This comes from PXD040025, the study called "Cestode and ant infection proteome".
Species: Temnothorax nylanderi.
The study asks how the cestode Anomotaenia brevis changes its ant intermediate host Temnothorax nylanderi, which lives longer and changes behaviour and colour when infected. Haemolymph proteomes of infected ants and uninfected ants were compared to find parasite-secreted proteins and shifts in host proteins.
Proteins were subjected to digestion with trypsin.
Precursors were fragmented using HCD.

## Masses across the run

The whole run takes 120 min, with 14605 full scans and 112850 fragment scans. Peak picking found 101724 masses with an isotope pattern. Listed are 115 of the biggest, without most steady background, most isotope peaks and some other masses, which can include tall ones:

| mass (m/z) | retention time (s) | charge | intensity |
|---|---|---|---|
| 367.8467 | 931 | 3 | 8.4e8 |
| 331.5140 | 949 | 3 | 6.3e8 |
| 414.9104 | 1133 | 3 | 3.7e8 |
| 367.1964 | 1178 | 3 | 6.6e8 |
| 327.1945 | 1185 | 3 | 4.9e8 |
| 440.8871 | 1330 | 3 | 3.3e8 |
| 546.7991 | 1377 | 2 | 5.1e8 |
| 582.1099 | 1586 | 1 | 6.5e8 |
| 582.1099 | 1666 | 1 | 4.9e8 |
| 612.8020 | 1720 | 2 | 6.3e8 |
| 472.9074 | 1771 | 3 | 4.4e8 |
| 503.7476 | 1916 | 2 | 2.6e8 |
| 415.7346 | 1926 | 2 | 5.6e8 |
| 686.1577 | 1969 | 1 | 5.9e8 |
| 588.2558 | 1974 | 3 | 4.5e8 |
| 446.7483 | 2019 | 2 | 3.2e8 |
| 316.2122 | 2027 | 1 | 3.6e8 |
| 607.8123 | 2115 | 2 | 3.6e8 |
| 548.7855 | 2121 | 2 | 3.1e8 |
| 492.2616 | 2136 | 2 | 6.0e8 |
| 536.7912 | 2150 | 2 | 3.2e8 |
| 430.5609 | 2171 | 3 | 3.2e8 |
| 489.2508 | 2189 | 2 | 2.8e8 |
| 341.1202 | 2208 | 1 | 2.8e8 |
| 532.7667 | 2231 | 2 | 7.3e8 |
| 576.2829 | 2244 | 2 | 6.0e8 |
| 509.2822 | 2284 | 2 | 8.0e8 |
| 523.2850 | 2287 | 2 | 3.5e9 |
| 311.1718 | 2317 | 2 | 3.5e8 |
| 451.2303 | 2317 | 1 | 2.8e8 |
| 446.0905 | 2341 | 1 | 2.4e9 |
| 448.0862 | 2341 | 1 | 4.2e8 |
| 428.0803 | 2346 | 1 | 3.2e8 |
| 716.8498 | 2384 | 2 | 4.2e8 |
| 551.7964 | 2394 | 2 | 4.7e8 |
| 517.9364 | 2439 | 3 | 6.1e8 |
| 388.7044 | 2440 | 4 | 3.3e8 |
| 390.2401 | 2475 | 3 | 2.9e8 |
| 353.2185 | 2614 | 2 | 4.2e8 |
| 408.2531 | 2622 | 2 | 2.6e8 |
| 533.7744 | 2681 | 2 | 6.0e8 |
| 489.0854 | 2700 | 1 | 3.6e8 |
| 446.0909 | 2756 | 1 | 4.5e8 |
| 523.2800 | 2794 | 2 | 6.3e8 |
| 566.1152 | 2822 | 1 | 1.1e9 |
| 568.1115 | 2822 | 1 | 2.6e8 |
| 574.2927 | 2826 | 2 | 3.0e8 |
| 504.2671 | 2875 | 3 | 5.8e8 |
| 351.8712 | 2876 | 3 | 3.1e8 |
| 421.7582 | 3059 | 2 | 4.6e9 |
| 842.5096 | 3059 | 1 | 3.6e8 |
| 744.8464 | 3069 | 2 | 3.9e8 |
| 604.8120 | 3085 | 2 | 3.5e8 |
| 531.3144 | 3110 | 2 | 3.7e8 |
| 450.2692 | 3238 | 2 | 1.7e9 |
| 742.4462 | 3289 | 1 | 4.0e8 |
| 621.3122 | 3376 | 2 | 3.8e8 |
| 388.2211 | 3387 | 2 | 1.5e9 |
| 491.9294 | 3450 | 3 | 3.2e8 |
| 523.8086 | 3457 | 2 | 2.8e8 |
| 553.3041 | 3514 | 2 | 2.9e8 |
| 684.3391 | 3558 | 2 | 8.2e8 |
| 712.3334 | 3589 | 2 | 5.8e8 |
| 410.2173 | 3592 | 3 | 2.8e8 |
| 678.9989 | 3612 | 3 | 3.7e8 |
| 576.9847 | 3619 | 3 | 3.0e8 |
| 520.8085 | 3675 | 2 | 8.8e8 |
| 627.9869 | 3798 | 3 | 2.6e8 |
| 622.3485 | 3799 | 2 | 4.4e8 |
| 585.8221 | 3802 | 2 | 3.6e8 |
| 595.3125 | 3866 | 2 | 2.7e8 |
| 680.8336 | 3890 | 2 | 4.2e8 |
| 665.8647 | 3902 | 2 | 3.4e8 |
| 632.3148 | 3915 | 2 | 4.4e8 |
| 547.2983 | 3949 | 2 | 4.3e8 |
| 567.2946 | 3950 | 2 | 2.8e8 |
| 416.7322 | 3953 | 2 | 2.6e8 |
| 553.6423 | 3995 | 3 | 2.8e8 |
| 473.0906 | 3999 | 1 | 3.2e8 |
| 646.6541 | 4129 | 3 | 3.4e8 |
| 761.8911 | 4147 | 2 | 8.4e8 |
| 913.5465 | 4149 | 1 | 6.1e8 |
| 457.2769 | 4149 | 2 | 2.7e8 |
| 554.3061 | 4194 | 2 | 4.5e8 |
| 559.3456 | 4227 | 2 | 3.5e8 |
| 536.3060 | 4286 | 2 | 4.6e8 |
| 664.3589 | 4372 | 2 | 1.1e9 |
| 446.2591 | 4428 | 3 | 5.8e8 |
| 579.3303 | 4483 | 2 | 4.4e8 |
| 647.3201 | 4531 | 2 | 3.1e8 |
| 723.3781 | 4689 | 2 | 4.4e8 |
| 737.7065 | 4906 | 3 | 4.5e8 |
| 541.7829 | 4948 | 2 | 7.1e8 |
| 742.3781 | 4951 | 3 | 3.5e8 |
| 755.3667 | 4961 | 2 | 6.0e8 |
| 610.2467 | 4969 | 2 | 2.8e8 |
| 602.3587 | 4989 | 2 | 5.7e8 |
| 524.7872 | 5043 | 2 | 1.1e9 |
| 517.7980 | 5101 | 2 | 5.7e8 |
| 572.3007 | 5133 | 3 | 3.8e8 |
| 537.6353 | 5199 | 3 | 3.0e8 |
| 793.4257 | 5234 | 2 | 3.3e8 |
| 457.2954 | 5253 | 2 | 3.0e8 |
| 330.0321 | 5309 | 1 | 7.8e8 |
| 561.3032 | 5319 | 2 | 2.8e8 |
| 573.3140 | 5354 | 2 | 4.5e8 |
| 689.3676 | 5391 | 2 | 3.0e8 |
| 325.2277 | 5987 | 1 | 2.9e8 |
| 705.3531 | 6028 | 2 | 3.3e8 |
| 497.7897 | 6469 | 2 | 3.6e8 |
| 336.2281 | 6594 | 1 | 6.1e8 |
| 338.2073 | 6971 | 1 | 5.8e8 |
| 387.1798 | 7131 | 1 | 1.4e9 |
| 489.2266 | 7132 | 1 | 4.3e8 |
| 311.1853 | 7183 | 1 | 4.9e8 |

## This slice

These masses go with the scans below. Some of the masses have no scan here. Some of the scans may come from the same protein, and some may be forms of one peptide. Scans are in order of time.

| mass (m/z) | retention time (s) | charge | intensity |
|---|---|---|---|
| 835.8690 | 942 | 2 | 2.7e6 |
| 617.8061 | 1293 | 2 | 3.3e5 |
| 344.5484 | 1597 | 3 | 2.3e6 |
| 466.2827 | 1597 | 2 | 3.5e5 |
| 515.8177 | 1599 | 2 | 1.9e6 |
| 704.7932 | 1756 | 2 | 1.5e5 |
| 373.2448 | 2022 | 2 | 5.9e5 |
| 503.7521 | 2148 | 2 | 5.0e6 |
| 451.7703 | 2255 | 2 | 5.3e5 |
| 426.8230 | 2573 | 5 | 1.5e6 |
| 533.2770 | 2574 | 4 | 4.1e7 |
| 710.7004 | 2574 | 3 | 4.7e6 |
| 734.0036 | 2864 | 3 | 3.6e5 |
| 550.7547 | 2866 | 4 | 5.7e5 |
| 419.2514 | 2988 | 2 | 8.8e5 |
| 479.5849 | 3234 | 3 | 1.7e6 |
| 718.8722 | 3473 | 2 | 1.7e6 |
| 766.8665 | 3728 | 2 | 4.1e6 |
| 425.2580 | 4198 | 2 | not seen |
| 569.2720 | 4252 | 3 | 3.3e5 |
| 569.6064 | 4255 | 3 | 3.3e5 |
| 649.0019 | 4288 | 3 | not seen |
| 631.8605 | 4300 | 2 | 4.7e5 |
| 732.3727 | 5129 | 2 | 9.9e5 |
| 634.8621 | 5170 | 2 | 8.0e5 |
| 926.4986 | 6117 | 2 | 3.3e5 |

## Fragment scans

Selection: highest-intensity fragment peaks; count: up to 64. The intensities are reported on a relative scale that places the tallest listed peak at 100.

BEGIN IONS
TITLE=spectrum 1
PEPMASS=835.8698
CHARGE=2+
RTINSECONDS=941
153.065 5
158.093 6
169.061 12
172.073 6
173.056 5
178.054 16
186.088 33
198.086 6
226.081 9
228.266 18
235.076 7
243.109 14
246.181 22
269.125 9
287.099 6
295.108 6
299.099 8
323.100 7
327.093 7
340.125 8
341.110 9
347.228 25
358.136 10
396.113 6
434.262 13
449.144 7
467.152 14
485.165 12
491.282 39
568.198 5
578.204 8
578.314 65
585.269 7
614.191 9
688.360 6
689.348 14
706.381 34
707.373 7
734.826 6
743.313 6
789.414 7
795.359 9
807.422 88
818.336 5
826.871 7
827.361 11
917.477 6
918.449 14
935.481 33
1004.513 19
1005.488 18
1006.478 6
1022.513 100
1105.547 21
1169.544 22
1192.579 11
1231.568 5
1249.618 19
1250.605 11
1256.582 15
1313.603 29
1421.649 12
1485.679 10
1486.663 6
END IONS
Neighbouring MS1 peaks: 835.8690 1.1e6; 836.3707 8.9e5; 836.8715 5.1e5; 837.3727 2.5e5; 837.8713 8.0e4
Assigned peaks: 158.093 -> a2, 169.061 -> b2-NH3, 172.073 -> internal NG, 173.056 -> internal GD, 186.088 -> b2, 226.081 -> b3-NH3, 235.076 -> internal SM(+15.99), 243.109 -> b3, 246.181 -> y2, 287.099 -> internal NGD, 340.125 -> b4-H2O, 341.110 -> b4-NH3, 347.228 -> y3, 358.136 -> b4, 434.262 -> y4, 485.165 -> b6-NH3, 491.282 -> y5, 578.314 -> y6, 688.360 -> y7-H2O, 689.348 -> y7-NH3, 706.381 -> y7, 789.414 -> y8-H2O, 807.422 -> y8, 826.871 -> prec-H2O²⁺, 827.361 -> prec-NH3²⁺, 917.477 -> y9-H2O, 918.449 -> y9-NH3, 935.481 -> y9, 1005.488 -> y10-NH3, 1022.513 -> y10, 1105.547 -> y11-CH4SO, 1169.544 -> y11, 1192.579 -> y12-CH4SO, 1256.582 -> y12, 1313.603 -> y13, 1421.649 -> y15-CH4SO
Match: ANGDGSM(+15.99)SQTQSGSTVK
P(correct): 99%

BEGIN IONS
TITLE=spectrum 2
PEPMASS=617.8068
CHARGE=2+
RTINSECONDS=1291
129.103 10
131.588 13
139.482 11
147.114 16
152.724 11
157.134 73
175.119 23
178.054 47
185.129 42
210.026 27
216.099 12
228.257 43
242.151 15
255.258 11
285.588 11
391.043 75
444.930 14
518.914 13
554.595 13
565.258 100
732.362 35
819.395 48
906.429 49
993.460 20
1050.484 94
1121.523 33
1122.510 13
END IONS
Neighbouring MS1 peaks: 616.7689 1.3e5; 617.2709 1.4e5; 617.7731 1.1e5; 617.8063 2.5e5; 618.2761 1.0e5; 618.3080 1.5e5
Assigned peaks: 157.134 -> a2, 175.119 -> y1, 185.129 -> b2, 216.099 -> internal NT, 242.151 -> b3, 732.362 -> y7, 819.395 -> y8, 906.429 -> y9, 993.460 -> y10, 1050.484 -> y11, 1121.523 -> y12
Match: IAGSSSDGANTVR
P(correct): 99%

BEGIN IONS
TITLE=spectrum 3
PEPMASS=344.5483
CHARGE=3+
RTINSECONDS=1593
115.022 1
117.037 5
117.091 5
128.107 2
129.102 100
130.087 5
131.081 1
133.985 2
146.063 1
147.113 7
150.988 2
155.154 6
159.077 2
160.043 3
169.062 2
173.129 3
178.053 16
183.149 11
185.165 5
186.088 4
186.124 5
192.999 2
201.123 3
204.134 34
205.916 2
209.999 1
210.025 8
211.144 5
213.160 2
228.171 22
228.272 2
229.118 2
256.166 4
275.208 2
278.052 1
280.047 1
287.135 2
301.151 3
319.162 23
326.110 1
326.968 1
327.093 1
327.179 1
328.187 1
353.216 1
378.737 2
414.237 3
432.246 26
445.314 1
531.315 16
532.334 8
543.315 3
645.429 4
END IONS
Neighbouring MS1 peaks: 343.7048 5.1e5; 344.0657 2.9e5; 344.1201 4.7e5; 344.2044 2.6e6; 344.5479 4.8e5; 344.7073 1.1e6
Assigned peaks: 129.102 -> y1-H2O, 130.087 -> y1-NH3, 147.113 -> y1, 173.129 -> a2, 201.123 -> b2, 275.208 -> y2, 378.737 -> y7-NH3²⁺, 445.314 -> y4, 645.429 -> y6
Match: VTGQISGLKK picked at isotope +1
P(correct): 80%

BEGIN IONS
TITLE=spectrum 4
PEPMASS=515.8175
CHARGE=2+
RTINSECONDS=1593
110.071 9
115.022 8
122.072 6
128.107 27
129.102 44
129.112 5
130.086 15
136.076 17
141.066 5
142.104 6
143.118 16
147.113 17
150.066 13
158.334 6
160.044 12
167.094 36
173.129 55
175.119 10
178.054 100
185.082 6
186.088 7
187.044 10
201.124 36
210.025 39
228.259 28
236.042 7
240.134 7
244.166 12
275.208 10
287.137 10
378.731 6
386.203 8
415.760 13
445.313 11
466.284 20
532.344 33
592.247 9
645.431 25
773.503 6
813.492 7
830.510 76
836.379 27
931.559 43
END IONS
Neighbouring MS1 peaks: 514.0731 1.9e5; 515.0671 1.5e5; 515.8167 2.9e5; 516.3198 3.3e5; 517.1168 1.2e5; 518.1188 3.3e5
Assigned peaks: 129.102 -> y1-H2O, 130.086 -> y1-NH3, 147.113 -> y1, 173.129 -> a2, 186.088 -> internal GQ, 201.124 -> b2, 240.134 -> b3-H2O, 275.208 -> y2, 287.137 -> internal TGQ, 378.731 -> y7-NH3²⁺, 386.203 -> b4, 415.760 -> y8²⁺, 445.313 -> y4, 466.284 -> y9²⁺, 532.344 -> y5, 645.431 -> y6, 813.492 -> y8-NH3, 830.510 -> y8, 931.559 -> y9
Match: VTGQISGLKK
P(correct): 99%

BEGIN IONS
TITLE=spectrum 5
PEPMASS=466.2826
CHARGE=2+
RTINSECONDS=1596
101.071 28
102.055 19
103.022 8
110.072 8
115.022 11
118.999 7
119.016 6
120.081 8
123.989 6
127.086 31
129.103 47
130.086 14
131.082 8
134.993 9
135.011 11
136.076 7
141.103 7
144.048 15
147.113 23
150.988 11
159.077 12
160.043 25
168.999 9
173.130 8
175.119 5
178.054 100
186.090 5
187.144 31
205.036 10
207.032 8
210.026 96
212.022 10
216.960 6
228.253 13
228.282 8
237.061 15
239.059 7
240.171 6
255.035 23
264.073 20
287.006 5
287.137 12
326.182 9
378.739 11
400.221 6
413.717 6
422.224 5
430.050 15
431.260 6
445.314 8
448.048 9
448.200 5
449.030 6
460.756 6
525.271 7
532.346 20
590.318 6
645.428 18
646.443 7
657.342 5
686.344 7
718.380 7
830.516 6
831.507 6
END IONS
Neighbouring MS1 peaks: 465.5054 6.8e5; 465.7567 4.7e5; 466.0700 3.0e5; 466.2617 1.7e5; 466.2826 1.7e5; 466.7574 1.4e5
Against scan 4, this peptide measures about 99.07 Da lighter. Shared peaks include scan 4's y1, y4, y5, y6 and y8. Moved by the same mass: that scan's b4 to 287.137 (b3 here).
Assigned peaks: 101.071 -> imm Q, 129.103 -> y1-H2O, 130.086 -> y1-NH3, 131.082 -> a2, 147.113 -> y1, 159.077 -> b2, 287.137 -> b3, 378.739 -> y7-NH3²⁺, 400.221 -> b4, 445.314 -> y4, 532.346 -> y5, 645.428 -> y6, 830.516 -> y8
Match: TGQISGLKK
P(correct): 99%

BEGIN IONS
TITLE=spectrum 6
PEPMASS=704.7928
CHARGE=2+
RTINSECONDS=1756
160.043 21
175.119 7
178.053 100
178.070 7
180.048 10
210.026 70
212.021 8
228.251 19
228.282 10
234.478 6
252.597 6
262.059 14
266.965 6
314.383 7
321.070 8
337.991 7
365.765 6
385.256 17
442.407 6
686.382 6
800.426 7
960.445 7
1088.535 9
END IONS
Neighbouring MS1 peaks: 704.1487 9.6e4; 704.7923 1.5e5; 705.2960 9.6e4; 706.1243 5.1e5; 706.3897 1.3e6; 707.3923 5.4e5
Assigned peaks: 175.119 -> y1, 321.070 -> b2, 385.256 -> y3, 686.382 -> y6, 800.426 -> y7, 960.445 -> y8
Match: C(+57.02)C(+57.02)QC(+57.02)NEATPIR
P(correct): 99%

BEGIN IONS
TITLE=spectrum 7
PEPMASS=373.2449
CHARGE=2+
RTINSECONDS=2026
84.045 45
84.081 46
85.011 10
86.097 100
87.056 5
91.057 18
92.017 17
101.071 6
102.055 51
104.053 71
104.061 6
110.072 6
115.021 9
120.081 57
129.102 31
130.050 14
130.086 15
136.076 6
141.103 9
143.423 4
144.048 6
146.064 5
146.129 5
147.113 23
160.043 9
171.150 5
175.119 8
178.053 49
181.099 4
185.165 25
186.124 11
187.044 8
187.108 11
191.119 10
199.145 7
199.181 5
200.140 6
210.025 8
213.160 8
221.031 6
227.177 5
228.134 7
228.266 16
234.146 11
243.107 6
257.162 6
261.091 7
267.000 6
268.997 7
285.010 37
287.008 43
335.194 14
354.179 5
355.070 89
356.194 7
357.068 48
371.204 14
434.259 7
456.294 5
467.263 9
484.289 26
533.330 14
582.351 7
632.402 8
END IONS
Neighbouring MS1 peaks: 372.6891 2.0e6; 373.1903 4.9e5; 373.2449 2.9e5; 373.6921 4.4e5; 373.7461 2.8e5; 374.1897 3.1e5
Assigned peaks: 84.081 -> imm K-NH3, 86.097 -> imm L/I, 129.102 -> y1-H2O, 130.086 -> y1-NH3, 147.113 -> y1, 185.165 -> a2, 213.160 -> b2, 234.146 -> y2, 335.194 -> y3, 434.259 -> y4, 533.330 -> y5, 632.402 -> y6
Match: IVVVTSK
P(correct): 99%

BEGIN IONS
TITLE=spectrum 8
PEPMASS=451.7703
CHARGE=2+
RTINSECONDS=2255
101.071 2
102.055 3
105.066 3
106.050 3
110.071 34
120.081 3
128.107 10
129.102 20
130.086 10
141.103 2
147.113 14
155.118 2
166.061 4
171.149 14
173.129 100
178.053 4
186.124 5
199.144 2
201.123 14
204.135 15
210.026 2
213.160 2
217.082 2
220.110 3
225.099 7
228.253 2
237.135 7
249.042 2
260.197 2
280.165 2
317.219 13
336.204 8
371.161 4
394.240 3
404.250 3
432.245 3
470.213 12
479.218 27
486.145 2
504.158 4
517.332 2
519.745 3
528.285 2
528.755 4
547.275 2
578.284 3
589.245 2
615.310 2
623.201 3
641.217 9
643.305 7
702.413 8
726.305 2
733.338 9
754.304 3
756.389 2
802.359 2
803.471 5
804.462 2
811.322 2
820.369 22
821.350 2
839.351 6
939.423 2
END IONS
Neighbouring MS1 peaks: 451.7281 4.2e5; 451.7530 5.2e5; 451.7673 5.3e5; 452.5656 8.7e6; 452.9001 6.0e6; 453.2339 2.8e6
Compared with scan 4, the neutral mass is about 128.09 Da lighter. Recurring here: that scan's b2 and y1. Moved by the same mass: scan 4's y4 to 317.219 (y3 here), y5 to 404.250 (y4 here), y6 to 517.332 (y5 here), y8 to 702.413 (y7 here), y9 to 803.471 (y8 here).
Assigned peaks: 101.071 -> imm Q, 129.102 -> y1-H2O, 130.086 -> y1-NH3, 147.113 -> y1, 173.129 -> a2, 201.123 -> b2, 260.197 -> y2, 317.219 -> y3, 404.250 -> y4, 517.332 -> y5, 702.413 -> y7, 803.471 -> y8
Match: VTGQISGLK
P(correct): 99%

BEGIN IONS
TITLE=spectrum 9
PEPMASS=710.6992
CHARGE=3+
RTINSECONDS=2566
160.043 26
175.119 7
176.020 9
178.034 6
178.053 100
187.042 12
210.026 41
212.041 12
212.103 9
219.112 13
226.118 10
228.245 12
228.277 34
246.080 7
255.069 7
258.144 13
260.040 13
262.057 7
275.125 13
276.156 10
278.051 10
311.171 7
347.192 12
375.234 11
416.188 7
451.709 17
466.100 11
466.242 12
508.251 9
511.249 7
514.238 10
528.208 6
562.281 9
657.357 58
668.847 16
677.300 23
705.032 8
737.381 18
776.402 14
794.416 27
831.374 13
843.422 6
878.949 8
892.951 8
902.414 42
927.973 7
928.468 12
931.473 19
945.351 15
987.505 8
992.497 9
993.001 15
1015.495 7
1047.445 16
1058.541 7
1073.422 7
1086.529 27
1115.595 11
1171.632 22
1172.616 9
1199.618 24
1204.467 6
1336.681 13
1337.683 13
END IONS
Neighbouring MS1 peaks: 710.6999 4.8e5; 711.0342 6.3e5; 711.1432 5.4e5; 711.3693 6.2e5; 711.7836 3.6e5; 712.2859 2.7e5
Assigned peaks: 212.103 -> internal PN, 226.118 -> internal PGA, 258.144 -> y2-H2O, 275.125 -> internal HH, 276.156 -> y2, 311.171 -> internal PNV, 347.192 -> y3, 416.188 -> b7²⁺, 451.709 -> b8²⁺, 466.242 -> y8²⁺, 508.251 -> b9²⁺, 511.249 -> internal PNVAE, 514.238 -> b4, 657.357 -> y6, 668.847 -> b12²⁺, 677.300 -> b5, 705.032 -> prec-NH3³⁺, 776.402 -> y7-H2O, 794.416 -> y7, 831.374 -> b7, 902.414 -> b8, 927.973 -> b17²⁺, 928.468 -> b17²⁺ 13C, 931.473 -> y8, 987.505 -> y18²⁺, 992.497 -> b18²⁺, 993.001 -> b18²⁺ 13C, 1015.495 -> b9, 1058.541 -> a10, 1086.529 -> b10, 1115.595 -> y10, 1199.618 -> b11, 1336.681 -> b12, 1337.683 -> b12 13C
Match: RDQNYPGAIAIHHPNVAEK
P(correct): 99%

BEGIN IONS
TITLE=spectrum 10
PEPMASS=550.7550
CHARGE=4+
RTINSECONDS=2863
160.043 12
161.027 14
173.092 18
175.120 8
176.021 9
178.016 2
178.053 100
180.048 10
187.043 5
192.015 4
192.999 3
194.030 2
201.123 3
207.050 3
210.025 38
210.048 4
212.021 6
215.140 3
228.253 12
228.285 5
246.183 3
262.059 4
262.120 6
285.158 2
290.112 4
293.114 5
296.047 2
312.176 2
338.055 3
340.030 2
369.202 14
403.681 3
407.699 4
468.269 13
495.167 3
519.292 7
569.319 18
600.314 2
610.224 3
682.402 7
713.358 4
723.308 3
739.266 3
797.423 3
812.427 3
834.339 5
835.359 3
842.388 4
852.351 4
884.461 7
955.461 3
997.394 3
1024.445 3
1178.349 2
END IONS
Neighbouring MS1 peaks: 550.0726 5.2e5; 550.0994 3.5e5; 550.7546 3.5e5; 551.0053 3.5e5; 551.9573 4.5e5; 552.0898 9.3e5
Assigned peaks: 173.092 -> b2, 175.120 -> y1, 285.158 -> y5²⁺, 312.176 -> y2, 369.202 -> y3, 468.269 -> y4, 569.319 -> y5, 682.402 -> y6, 797.423 -> y7, 884.461 -> y8, 1024.445 -> b10
Match: TAEGGNDHEIYESDLTVGHR
P(correct): 99%

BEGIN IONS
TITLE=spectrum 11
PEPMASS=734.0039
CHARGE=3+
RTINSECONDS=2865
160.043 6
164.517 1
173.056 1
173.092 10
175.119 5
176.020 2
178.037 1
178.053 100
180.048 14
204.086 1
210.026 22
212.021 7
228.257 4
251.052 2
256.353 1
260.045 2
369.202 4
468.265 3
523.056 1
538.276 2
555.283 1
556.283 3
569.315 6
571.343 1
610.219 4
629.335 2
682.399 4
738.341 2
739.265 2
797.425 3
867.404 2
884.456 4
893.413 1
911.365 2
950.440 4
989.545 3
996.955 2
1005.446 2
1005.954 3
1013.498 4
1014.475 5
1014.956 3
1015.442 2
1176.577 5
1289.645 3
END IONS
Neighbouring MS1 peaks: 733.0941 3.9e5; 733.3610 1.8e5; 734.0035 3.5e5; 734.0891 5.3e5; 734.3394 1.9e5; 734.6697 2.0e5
The same neutral mass as scan 10, at another charge and at about the same time. Shared peaks include that scan's b2, y1, y3, y4, y5, y6, y7 and y8.
Assigned peaks: 173.092 -> b2, 175.119 -> y1, 369.202 -> y3, 468.265 -> y4, 569.315 -> y5, 682.399 -> y6, 797.425 -> y7, 884.456 -> y8, 1005.446 -> y18-H2O²⁺, 1005.954 -> y18-NH3²⁺, 1013.498 -> y9, 1176.577 -> y10, 1289.645 -> y11
Match: TAEGGNDHEIYESDLTVGHR
P(correct): 99%

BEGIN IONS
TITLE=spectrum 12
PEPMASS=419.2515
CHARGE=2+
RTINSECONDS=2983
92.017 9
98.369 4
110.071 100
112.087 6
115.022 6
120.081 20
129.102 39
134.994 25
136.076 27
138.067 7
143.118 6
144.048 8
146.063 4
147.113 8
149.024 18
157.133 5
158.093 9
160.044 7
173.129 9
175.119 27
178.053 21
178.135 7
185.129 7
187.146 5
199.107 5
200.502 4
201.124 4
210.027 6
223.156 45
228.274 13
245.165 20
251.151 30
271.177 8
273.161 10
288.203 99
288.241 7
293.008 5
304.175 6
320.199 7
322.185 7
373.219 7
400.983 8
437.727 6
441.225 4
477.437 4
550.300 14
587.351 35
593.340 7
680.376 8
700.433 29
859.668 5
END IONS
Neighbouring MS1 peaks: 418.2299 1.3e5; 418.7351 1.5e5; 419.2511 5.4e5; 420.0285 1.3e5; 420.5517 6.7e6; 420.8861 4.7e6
Assigned peaks: 110.071 -> imm H, 112.087 -> imm R-NH3, 157.133 -> internal LA-CO, 158.093 -> y1-NH3, 175.119 -> y1, 185.129 -> internal LA, 223.156 -> a2, 251.151 -> b2, 271.177 -> y2-NH3, 288.203 -> y2, 304.175 -> b3-H2O, 322.185 -> b3, 550.300 -> b5, 587.351 -> y5, 700.433 -> y6
Match: HLALDIR
P(correct): 98%

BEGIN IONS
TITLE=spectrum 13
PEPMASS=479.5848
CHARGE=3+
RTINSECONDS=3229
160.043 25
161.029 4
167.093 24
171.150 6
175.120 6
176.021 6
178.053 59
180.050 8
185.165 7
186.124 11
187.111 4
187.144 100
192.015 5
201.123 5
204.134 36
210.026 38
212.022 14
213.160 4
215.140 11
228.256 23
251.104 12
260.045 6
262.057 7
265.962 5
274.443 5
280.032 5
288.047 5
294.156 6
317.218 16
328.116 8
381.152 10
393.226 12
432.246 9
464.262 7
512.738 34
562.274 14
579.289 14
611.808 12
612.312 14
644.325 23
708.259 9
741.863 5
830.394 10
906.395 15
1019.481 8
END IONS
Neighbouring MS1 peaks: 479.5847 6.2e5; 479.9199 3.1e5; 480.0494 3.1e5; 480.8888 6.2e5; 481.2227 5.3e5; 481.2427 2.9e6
Assigned peaks: 185.165 -> internal LV-CO, 186.124 -> y2-H2O, 187.111 -> y2-NH3, 187.144 -> a2, 204.134 -> y2, 213.160 -> internal LV, 215.140 -> b2, 294.156 -> internal VH(+57.02), 317.218 -> y3, 328.116 -> internal DPD, 381.152 -> internal H(+57.02)AD, 393.226 -> internal VVH(+57.02), 432.246 -> y4, 464.262 -> internal VVH(+57.02)A, 512.738 -> y9²⁺, 562.274 -> y10²⁺, 611.808 -> y11²⁺, 612.312 -> y11²⁺ 13C, 644.325 -> y6, 830.394 -> y8
Match: TLVVH(+57.02)ADPDDLGK
P(correct): 75%

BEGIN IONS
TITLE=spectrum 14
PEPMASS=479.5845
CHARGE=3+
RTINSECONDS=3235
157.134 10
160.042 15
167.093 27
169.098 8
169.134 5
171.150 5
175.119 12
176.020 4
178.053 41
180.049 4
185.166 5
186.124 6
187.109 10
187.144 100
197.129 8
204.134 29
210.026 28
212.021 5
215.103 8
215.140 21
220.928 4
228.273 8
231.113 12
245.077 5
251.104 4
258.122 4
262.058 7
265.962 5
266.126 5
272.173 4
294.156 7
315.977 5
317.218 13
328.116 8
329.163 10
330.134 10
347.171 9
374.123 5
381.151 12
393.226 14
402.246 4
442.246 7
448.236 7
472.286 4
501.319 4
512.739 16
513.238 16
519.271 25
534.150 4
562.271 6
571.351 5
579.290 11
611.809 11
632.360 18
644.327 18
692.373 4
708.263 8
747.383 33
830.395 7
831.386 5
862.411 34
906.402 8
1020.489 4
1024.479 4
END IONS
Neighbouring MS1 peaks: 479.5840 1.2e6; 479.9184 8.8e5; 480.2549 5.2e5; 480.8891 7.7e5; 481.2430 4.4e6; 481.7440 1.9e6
Assigned peaks: 186.124 -> y2-H2O, 187.109 -> y2-NH3, 187.144 -> a2, 197.129 -> b2-H2O, 204.134 -> y2, 215.140 -> b2, 317.218 -> y3, 328.116 -> internal DPD, 381.151 -> internal H(+57.02)AD, 393.226 -> internal VVH(+57.02), 512.739 -> y9²⁺, 513.238 -> y9²⁺ 13C, 562.271 -> y10²⁺, 611.809 -> y11²⁺, 644.327 -> y6, 830.395 -> y8, 1024.479 -> y9
Match: TLVVH(+57.02)ADPDDLGK
P(correct): 90%

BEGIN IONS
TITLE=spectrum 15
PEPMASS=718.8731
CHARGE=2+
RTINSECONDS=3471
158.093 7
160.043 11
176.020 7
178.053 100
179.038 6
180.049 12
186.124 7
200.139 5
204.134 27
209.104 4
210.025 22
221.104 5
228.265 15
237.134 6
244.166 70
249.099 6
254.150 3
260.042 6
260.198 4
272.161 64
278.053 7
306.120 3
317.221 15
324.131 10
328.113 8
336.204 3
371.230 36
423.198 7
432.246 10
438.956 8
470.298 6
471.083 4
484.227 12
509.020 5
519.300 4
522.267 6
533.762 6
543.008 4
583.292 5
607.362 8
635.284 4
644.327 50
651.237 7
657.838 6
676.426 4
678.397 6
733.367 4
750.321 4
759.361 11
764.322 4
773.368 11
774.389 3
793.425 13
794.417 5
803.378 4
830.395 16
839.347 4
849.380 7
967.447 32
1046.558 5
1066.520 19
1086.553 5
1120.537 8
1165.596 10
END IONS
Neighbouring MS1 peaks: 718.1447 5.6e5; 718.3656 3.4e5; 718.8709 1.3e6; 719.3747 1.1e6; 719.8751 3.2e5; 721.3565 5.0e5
The same neutral mass as scan 14, in a different charge state, but 4 min later. A modification may sit on another residue here, which would move the fragments between the two sites. Recurring here: scan 14's y2, y3, y6 and y8.
Assigned peaks: 186.124 -> y2-H2O, 204.134 -> y2, 209.104 -> internal HA, 237.134 -> internal VH, 244.166 -> a2, 254.150 -> b2-H2O, 272.161 -> b2, 317.221 -> y3, 324.131 -> internal HAD, 328.113 -> internal DPD, 336.204 -> internal VVH, 371.230 -> b3, 423.198 -> internal VHAD, 432.246 -> y4, 470.298 -> b4, 484.227 -> y9²⁺, 533.762 -> y10²⁺, 583.292 -> y11²⁺, 607.362 -> b5, 644.327 -> y6, 678.397 -> b6, 759.361 -> y7, 793.425 -> b7, 830.395 -> y8, 967.447 -> y9, 1066.520 -> y10, 1120.537 -> b10, 1165.596 -> y11
Match: (+57.02)-TLVVHADPDDLGK
P(correct): 65%

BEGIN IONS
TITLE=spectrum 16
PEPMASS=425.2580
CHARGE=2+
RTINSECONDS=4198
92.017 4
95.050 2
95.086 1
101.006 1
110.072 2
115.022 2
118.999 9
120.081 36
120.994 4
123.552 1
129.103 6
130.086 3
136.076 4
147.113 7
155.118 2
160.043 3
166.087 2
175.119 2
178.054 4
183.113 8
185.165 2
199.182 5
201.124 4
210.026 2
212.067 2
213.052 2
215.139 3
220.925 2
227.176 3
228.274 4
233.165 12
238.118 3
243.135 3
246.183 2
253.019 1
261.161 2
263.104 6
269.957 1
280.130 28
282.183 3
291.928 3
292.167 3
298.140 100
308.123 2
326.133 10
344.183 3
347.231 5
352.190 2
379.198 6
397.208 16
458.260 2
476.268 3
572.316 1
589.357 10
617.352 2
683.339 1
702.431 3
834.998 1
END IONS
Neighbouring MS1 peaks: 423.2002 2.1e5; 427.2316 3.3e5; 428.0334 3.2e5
Assigned peaks: 120.081 -> imm F, 129.103 -> y1-H2O, 130.086 -> y1-NH3, 147.113 -> y1, 233.165 -> a2, 246.183 -> y2, 261.161 -> b2, 344.183 -> internal LET, 347.231 -> y3, 458.260 -> y4-H2O, 476.268 -> y4, 589.357 -> y5, 702.431 -> y6
Match: FLLETVK
P(correct): 99%

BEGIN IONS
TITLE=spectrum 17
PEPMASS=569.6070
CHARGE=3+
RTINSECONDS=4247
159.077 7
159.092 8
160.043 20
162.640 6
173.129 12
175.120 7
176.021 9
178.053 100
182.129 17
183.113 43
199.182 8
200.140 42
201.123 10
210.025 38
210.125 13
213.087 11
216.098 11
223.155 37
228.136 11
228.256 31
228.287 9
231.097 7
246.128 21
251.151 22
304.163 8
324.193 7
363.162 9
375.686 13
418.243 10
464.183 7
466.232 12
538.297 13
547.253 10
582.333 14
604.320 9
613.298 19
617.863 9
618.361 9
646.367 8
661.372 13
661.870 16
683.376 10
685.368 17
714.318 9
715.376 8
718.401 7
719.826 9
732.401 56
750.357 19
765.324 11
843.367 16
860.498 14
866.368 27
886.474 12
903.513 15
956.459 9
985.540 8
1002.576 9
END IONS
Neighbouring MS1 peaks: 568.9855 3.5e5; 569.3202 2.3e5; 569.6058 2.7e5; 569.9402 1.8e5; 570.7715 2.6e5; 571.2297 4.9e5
Assigned peaks: 223.155 -> a2, 251.151 -> b2, 375.686 -> y6²⁺, 466.232 -> y4, 547.253 -> b9²⁺, 613.298 -> y5, 714.318 -> b6, 719.826 -> y12-NH3²⁺, 750.357 -> y6, 843.367 -> b7, 956.459 -> b8
Match: HIQGYDEIHFFGDK picked at isotope +1
P(correct): 85%

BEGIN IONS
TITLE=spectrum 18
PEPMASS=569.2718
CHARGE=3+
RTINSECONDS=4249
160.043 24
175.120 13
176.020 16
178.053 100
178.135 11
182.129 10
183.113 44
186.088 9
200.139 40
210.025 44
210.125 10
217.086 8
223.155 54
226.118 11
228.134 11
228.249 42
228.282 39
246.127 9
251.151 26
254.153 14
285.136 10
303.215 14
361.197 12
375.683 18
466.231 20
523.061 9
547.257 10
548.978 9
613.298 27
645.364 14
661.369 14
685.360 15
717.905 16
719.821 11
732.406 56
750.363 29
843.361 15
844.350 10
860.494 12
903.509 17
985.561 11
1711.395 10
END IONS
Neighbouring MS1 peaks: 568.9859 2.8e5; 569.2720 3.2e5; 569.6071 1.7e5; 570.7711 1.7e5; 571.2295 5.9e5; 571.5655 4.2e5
Assigned peaks: 223.155 -> a2, 251.151 -> b2, 361.197 -> b3-H2O, 375.683 -> y6²⁺, 466.231 -> y4, 547.257 -> b9²⁺, 613.298 -> y5, 719.821 -> y12-NH3²⁺, 750.363 -> y6, 843.361 -> b7
Match: HIQGYDEIHFFGDK
P(correct): 90%

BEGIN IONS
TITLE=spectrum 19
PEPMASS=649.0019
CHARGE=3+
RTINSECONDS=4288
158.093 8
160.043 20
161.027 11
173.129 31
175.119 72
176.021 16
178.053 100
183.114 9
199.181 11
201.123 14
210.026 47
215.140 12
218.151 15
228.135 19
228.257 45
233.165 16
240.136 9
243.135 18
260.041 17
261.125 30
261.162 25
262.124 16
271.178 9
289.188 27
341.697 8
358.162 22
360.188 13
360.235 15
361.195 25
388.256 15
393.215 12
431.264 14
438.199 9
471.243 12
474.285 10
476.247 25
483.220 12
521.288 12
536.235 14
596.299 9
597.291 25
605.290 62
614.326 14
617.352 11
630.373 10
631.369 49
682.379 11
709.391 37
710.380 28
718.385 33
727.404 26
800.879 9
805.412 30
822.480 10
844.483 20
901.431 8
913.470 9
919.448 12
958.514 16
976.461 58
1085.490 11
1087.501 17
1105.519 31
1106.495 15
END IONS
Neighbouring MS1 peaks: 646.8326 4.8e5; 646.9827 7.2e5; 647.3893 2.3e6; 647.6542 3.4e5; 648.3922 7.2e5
Assigned peaks: 158.093 -> y1-NH3, 175.119 -> y1, 240.136 -> b2-NH3, 358.162 -> internal DEL, 471.243 -> internal DELI, 476.247 -> y4, 483.220 -> b4-H2O, 596.299 -> b5-H2O, 597.291 -> b5-NH3, 605.290 -> y5, 614.326 -> b5, 709.391 -> b6-H2O, 710.380 -> b6-NH3, 718.385 -> y6, 727.404 -> b6, 805.412 -> y7, 822.480 -> b7-H2O, 901.431 -> y8-H2O, 919.448 -> y8, 976.461 -> y9, 1087.501 -> y10-H2O, 1105.519 -> y10
Match: QKDELIIEGNSLEDVSR
P(correct): 99%

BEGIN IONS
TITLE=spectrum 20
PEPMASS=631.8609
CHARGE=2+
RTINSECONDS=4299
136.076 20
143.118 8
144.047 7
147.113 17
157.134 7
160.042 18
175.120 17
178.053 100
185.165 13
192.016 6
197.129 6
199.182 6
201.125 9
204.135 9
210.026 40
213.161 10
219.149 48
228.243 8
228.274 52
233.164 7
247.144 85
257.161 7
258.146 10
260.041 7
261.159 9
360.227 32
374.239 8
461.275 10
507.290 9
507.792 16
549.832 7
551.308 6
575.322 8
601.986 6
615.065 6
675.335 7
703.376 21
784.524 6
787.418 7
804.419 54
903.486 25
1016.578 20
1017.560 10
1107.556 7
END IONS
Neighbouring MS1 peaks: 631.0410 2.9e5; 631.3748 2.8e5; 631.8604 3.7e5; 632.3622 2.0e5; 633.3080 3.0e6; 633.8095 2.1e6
Assigned peaks: 147.113 -> y1, 185.165 -> internal LV-CO, 201.125 -> internal VT, 204.135 -> y2, 213.161 -> internal LV, 219.149 -> a2, 233.164 -> internal FL-CO, 247.144 -> b2, 258.146 -> internal VTG, 261.159 -> internal FL, 360.227 -> b3, 374.239 -> y4, 461.275 -> y5, 575.322 -> y6, 703.376 -> y8, 804.419 -> y9, 903.486 -> y10, 1016.578 -> y11
Match: VFLVTGANSGIGK
P(correct): 99%

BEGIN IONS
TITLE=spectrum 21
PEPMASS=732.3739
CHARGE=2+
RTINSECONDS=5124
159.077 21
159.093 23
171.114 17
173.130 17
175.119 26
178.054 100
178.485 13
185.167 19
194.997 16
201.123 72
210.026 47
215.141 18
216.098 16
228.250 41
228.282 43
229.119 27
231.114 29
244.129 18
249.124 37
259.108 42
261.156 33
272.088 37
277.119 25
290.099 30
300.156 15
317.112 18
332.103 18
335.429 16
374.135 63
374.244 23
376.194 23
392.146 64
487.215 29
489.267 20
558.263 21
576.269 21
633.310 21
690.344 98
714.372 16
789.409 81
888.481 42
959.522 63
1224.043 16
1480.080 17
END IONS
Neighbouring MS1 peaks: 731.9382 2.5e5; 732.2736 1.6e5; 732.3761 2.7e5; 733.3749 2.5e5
Assigned peaks: 171.114 -> internal AV, 201.123 -> internal DI-CO, 229.119 -> internal DI, 244.129 -> y2-NH3, 249.124 -> a2, 259.108 -> b2-H2O, 261.156 -> y2, 277.119 -> b2, 300.156 -> internal DIA, 317.112 -> internal GGSD, 374.135 -> b3-H2O, 374.244 -> y3, 392.146 -> b3, 487.215 -> b4-H2O, 489.267 -> y4, 558.263 -> b5-H2O, 576.269 -> b5, 690.344 -> y7, 789.409 -> y8, 888.481 -> y9, 959.522 -> y10
Match: EFDIAVVGGSDLNK
P(correct): 99%

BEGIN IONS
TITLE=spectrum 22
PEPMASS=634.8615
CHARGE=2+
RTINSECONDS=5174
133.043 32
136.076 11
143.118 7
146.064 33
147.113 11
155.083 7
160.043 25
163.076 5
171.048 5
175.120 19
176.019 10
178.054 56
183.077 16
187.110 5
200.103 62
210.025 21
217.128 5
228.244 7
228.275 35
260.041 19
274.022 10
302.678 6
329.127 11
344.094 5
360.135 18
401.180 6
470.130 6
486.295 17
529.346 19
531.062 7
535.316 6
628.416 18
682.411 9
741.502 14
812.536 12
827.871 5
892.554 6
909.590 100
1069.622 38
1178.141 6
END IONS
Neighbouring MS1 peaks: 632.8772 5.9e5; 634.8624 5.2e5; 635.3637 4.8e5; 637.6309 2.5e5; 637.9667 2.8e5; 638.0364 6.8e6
Assigned peaks: 133.043 -> imm C(cam), 175.120 -> y1, 183.077 -> b2-NH3, 200.103 -> b2, 329.127 -> internal C(+57.02)PA, 360.135 -> b3, 529.346 -> y5, 535.316 -> y10²⁺, 628.416 -> y6, 741.502 -> y7, 812.536 -> y8, 909.590 -> y9, 1069.622 -> y10
Match: AQC(+57.02)PALVGLALR
P(correct): 99%

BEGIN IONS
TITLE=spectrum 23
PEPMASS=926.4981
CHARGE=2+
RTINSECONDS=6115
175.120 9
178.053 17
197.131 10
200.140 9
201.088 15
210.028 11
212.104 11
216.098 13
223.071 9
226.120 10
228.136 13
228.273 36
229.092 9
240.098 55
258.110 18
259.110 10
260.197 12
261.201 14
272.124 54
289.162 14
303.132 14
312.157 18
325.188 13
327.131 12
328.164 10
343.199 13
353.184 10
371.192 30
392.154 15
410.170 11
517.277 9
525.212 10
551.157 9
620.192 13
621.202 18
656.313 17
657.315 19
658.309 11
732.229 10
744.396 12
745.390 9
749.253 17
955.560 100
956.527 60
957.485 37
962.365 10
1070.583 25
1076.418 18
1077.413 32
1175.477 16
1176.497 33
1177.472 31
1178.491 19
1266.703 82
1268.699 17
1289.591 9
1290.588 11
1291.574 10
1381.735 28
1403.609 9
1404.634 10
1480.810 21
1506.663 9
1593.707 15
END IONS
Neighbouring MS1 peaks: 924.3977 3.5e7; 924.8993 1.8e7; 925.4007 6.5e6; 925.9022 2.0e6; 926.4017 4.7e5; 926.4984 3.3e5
Assigned peaks: 175.120 -> y1, 201.088 -> b2, 272.124 -> b3, 312.157 -> internal VDP, 343.199 -> a4, 353.184 -> b4-H2O, 371.192 -> b4, 955.560 -> y9, 1070.583 -> y10, 1266.703 -> y12, 1381.735 -> y13, 1480.810 -> y14
Match: EAAVVDPVDPEAVITAVR picked at isotope +1
P(correct): 90%

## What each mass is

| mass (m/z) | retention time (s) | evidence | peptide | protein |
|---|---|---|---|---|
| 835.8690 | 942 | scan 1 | ANGDGSM(+15.99)SQTQSGSTVK | Protease 1 (P15636) of Achromobacter lyticus, a contaminant |
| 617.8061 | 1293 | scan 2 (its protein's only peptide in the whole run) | IAGSSSDGANTVR | T-complex protein 11-like protein 1 isoform X1 (A0A6J1QLE3) (rests on one peptide) |
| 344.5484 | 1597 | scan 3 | VTGQISGLKK picked at isotope +1 (uncertain) | Superoxide dismutase [Cu-Zn] (A0A6J1PS52), if the peptide is right |
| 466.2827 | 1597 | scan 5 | TGQISGLKK | Superoxide dismutase [Cu-Zn] (A0A6J1PS52) |
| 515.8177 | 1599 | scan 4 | VTGQISGLKK | Superoxide dismutase [Cu-Zn] (A0A6J1PS52) |
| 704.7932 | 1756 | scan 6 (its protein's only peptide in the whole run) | C(+57.02)C(+57.02)QC(+57.02)NEATPIR | Phosphatidylinositol-4,5-bisphosphate 4-phosphatase (A0A6J1PLS7) (rests on one peptide) |
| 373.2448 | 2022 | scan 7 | IVVVTSK | Retinol dehydrogenase 11 (A0A4S2KMD0) |
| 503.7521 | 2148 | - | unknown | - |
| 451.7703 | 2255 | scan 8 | VTGQISGLK | Superoxide dismutase [Cu-Zn] (A0A6J1PS52) |
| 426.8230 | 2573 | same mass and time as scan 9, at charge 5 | RDQNYPGAIAIHHPNVAEK | Protease 1 (P15636) of Achromobacter lyticus, a contaminant |
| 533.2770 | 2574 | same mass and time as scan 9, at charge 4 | RDQNYPGAIAIHHPNVAEK | Protease 1 (P15636) of Achromobacter lyticus, a contaminant |
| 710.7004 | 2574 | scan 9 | RDQNYPGAIAIHHPNVAEK | Protease 1 (P15636) of Achromobacter lyticus, a contaminant |
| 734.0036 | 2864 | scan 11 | TAEGGNDHEIYESDLTVGHR | Phosphomannomutase (A0A6J1QNB6) |
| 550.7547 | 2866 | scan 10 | TAEGGNDHEIYESDLTVGHR | Phosphomannomutase (A0A6J1QNB6) |
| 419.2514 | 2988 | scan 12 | HLALDIR | Large ribosomal subunit protein uL6 (A0A6J1QDY4) |
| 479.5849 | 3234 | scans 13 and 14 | TLVVH(+57.02)ADPDDLGK | Superoxide dismutase [Cu-Zn] (A0A6J1PS52) |
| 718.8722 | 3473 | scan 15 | (+57.02)-TLVVHADPDDLGK (uncertain) | Superoxide dismutase [Cu-Zn] (A0A6J1PS52), if the peptide is right |
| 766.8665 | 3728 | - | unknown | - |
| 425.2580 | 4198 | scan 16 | FLLETVK | Phosphomannomutase (A0A6J1QNB6) |
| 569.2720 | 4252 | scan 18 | HIQGYDEIHFFGDK | Phosphomannomutase (A0A6J1QNB6) |
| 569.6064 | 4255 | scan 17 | HIQGYDEIHFFGDK picked at isotope +1 | Phosphomannomutase (A0A6J1QNB6) |
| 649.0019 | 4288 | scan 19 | QKDELIIEGNSLEDVSR | Large ribosomal subunit protein uL6 (A0A6J1QDY4) |
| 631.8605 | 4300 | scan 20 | VFLVTGANSGIGK | Retinol dehydrogenase 11 (A0A4S2KMD0) |
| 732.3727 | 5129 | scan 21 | EFDIAVVGGSDLNK | Phosphomannomutase (A0A6J1QNB6) |
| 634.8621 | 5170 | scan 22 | AQC(+57.02)PALVGLALR | Elongin-B (A0A6J1RGW7) |
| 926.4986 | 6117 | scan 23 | EAAVVDPVDPEAVITAVR picked at isotope +1 | hydroxyacylglutathione hydrolase (A0A6J1PSZ5) |

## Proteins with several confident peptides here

- Scans 1 and 9: 2 peptides of Protease 1 (P15636, Achromobacter lyticus), a common contaminant. These scans cover residues 295-311 and 342-360 of its 653 residues.
- Scans 4, 5, 8 and 14: 4 peptides of Superoxide dismutase [Cu-Zn] (LOC112454788, A0A6J1PS52, Temnothorax curvispinosus). These scans cover residues 39-48 and 125-137 of its 162 residues. Scans 3, 13 and 15 may belong here too.
- Scans 7 and 20: 2 peptides of Retinol dehydrogenase 11 (DBV15_05970, A0A4S2KMD0, Temnothorax longispinosus). These scans cover residues 57-69 and 188-194 of its 343 residues.
- Scans 10, 11, 16, 17, 18 and 21: 4 peptides of Phosphomannomutase (LOC112462088, A0A6J1QNB6, Temnothorax curvispinosus). These scans cover residues 29-35, 37-50 and 195-228 of its 262 residues.
- Scans 12 and 19: 2 peptides of Large ribosomal subunit protein uL6 (LOC112459851, A0A6J1QDY4, Temnothorax curvispinosus). These scans cover residues 40-46 and 138-154 of its 190 residues.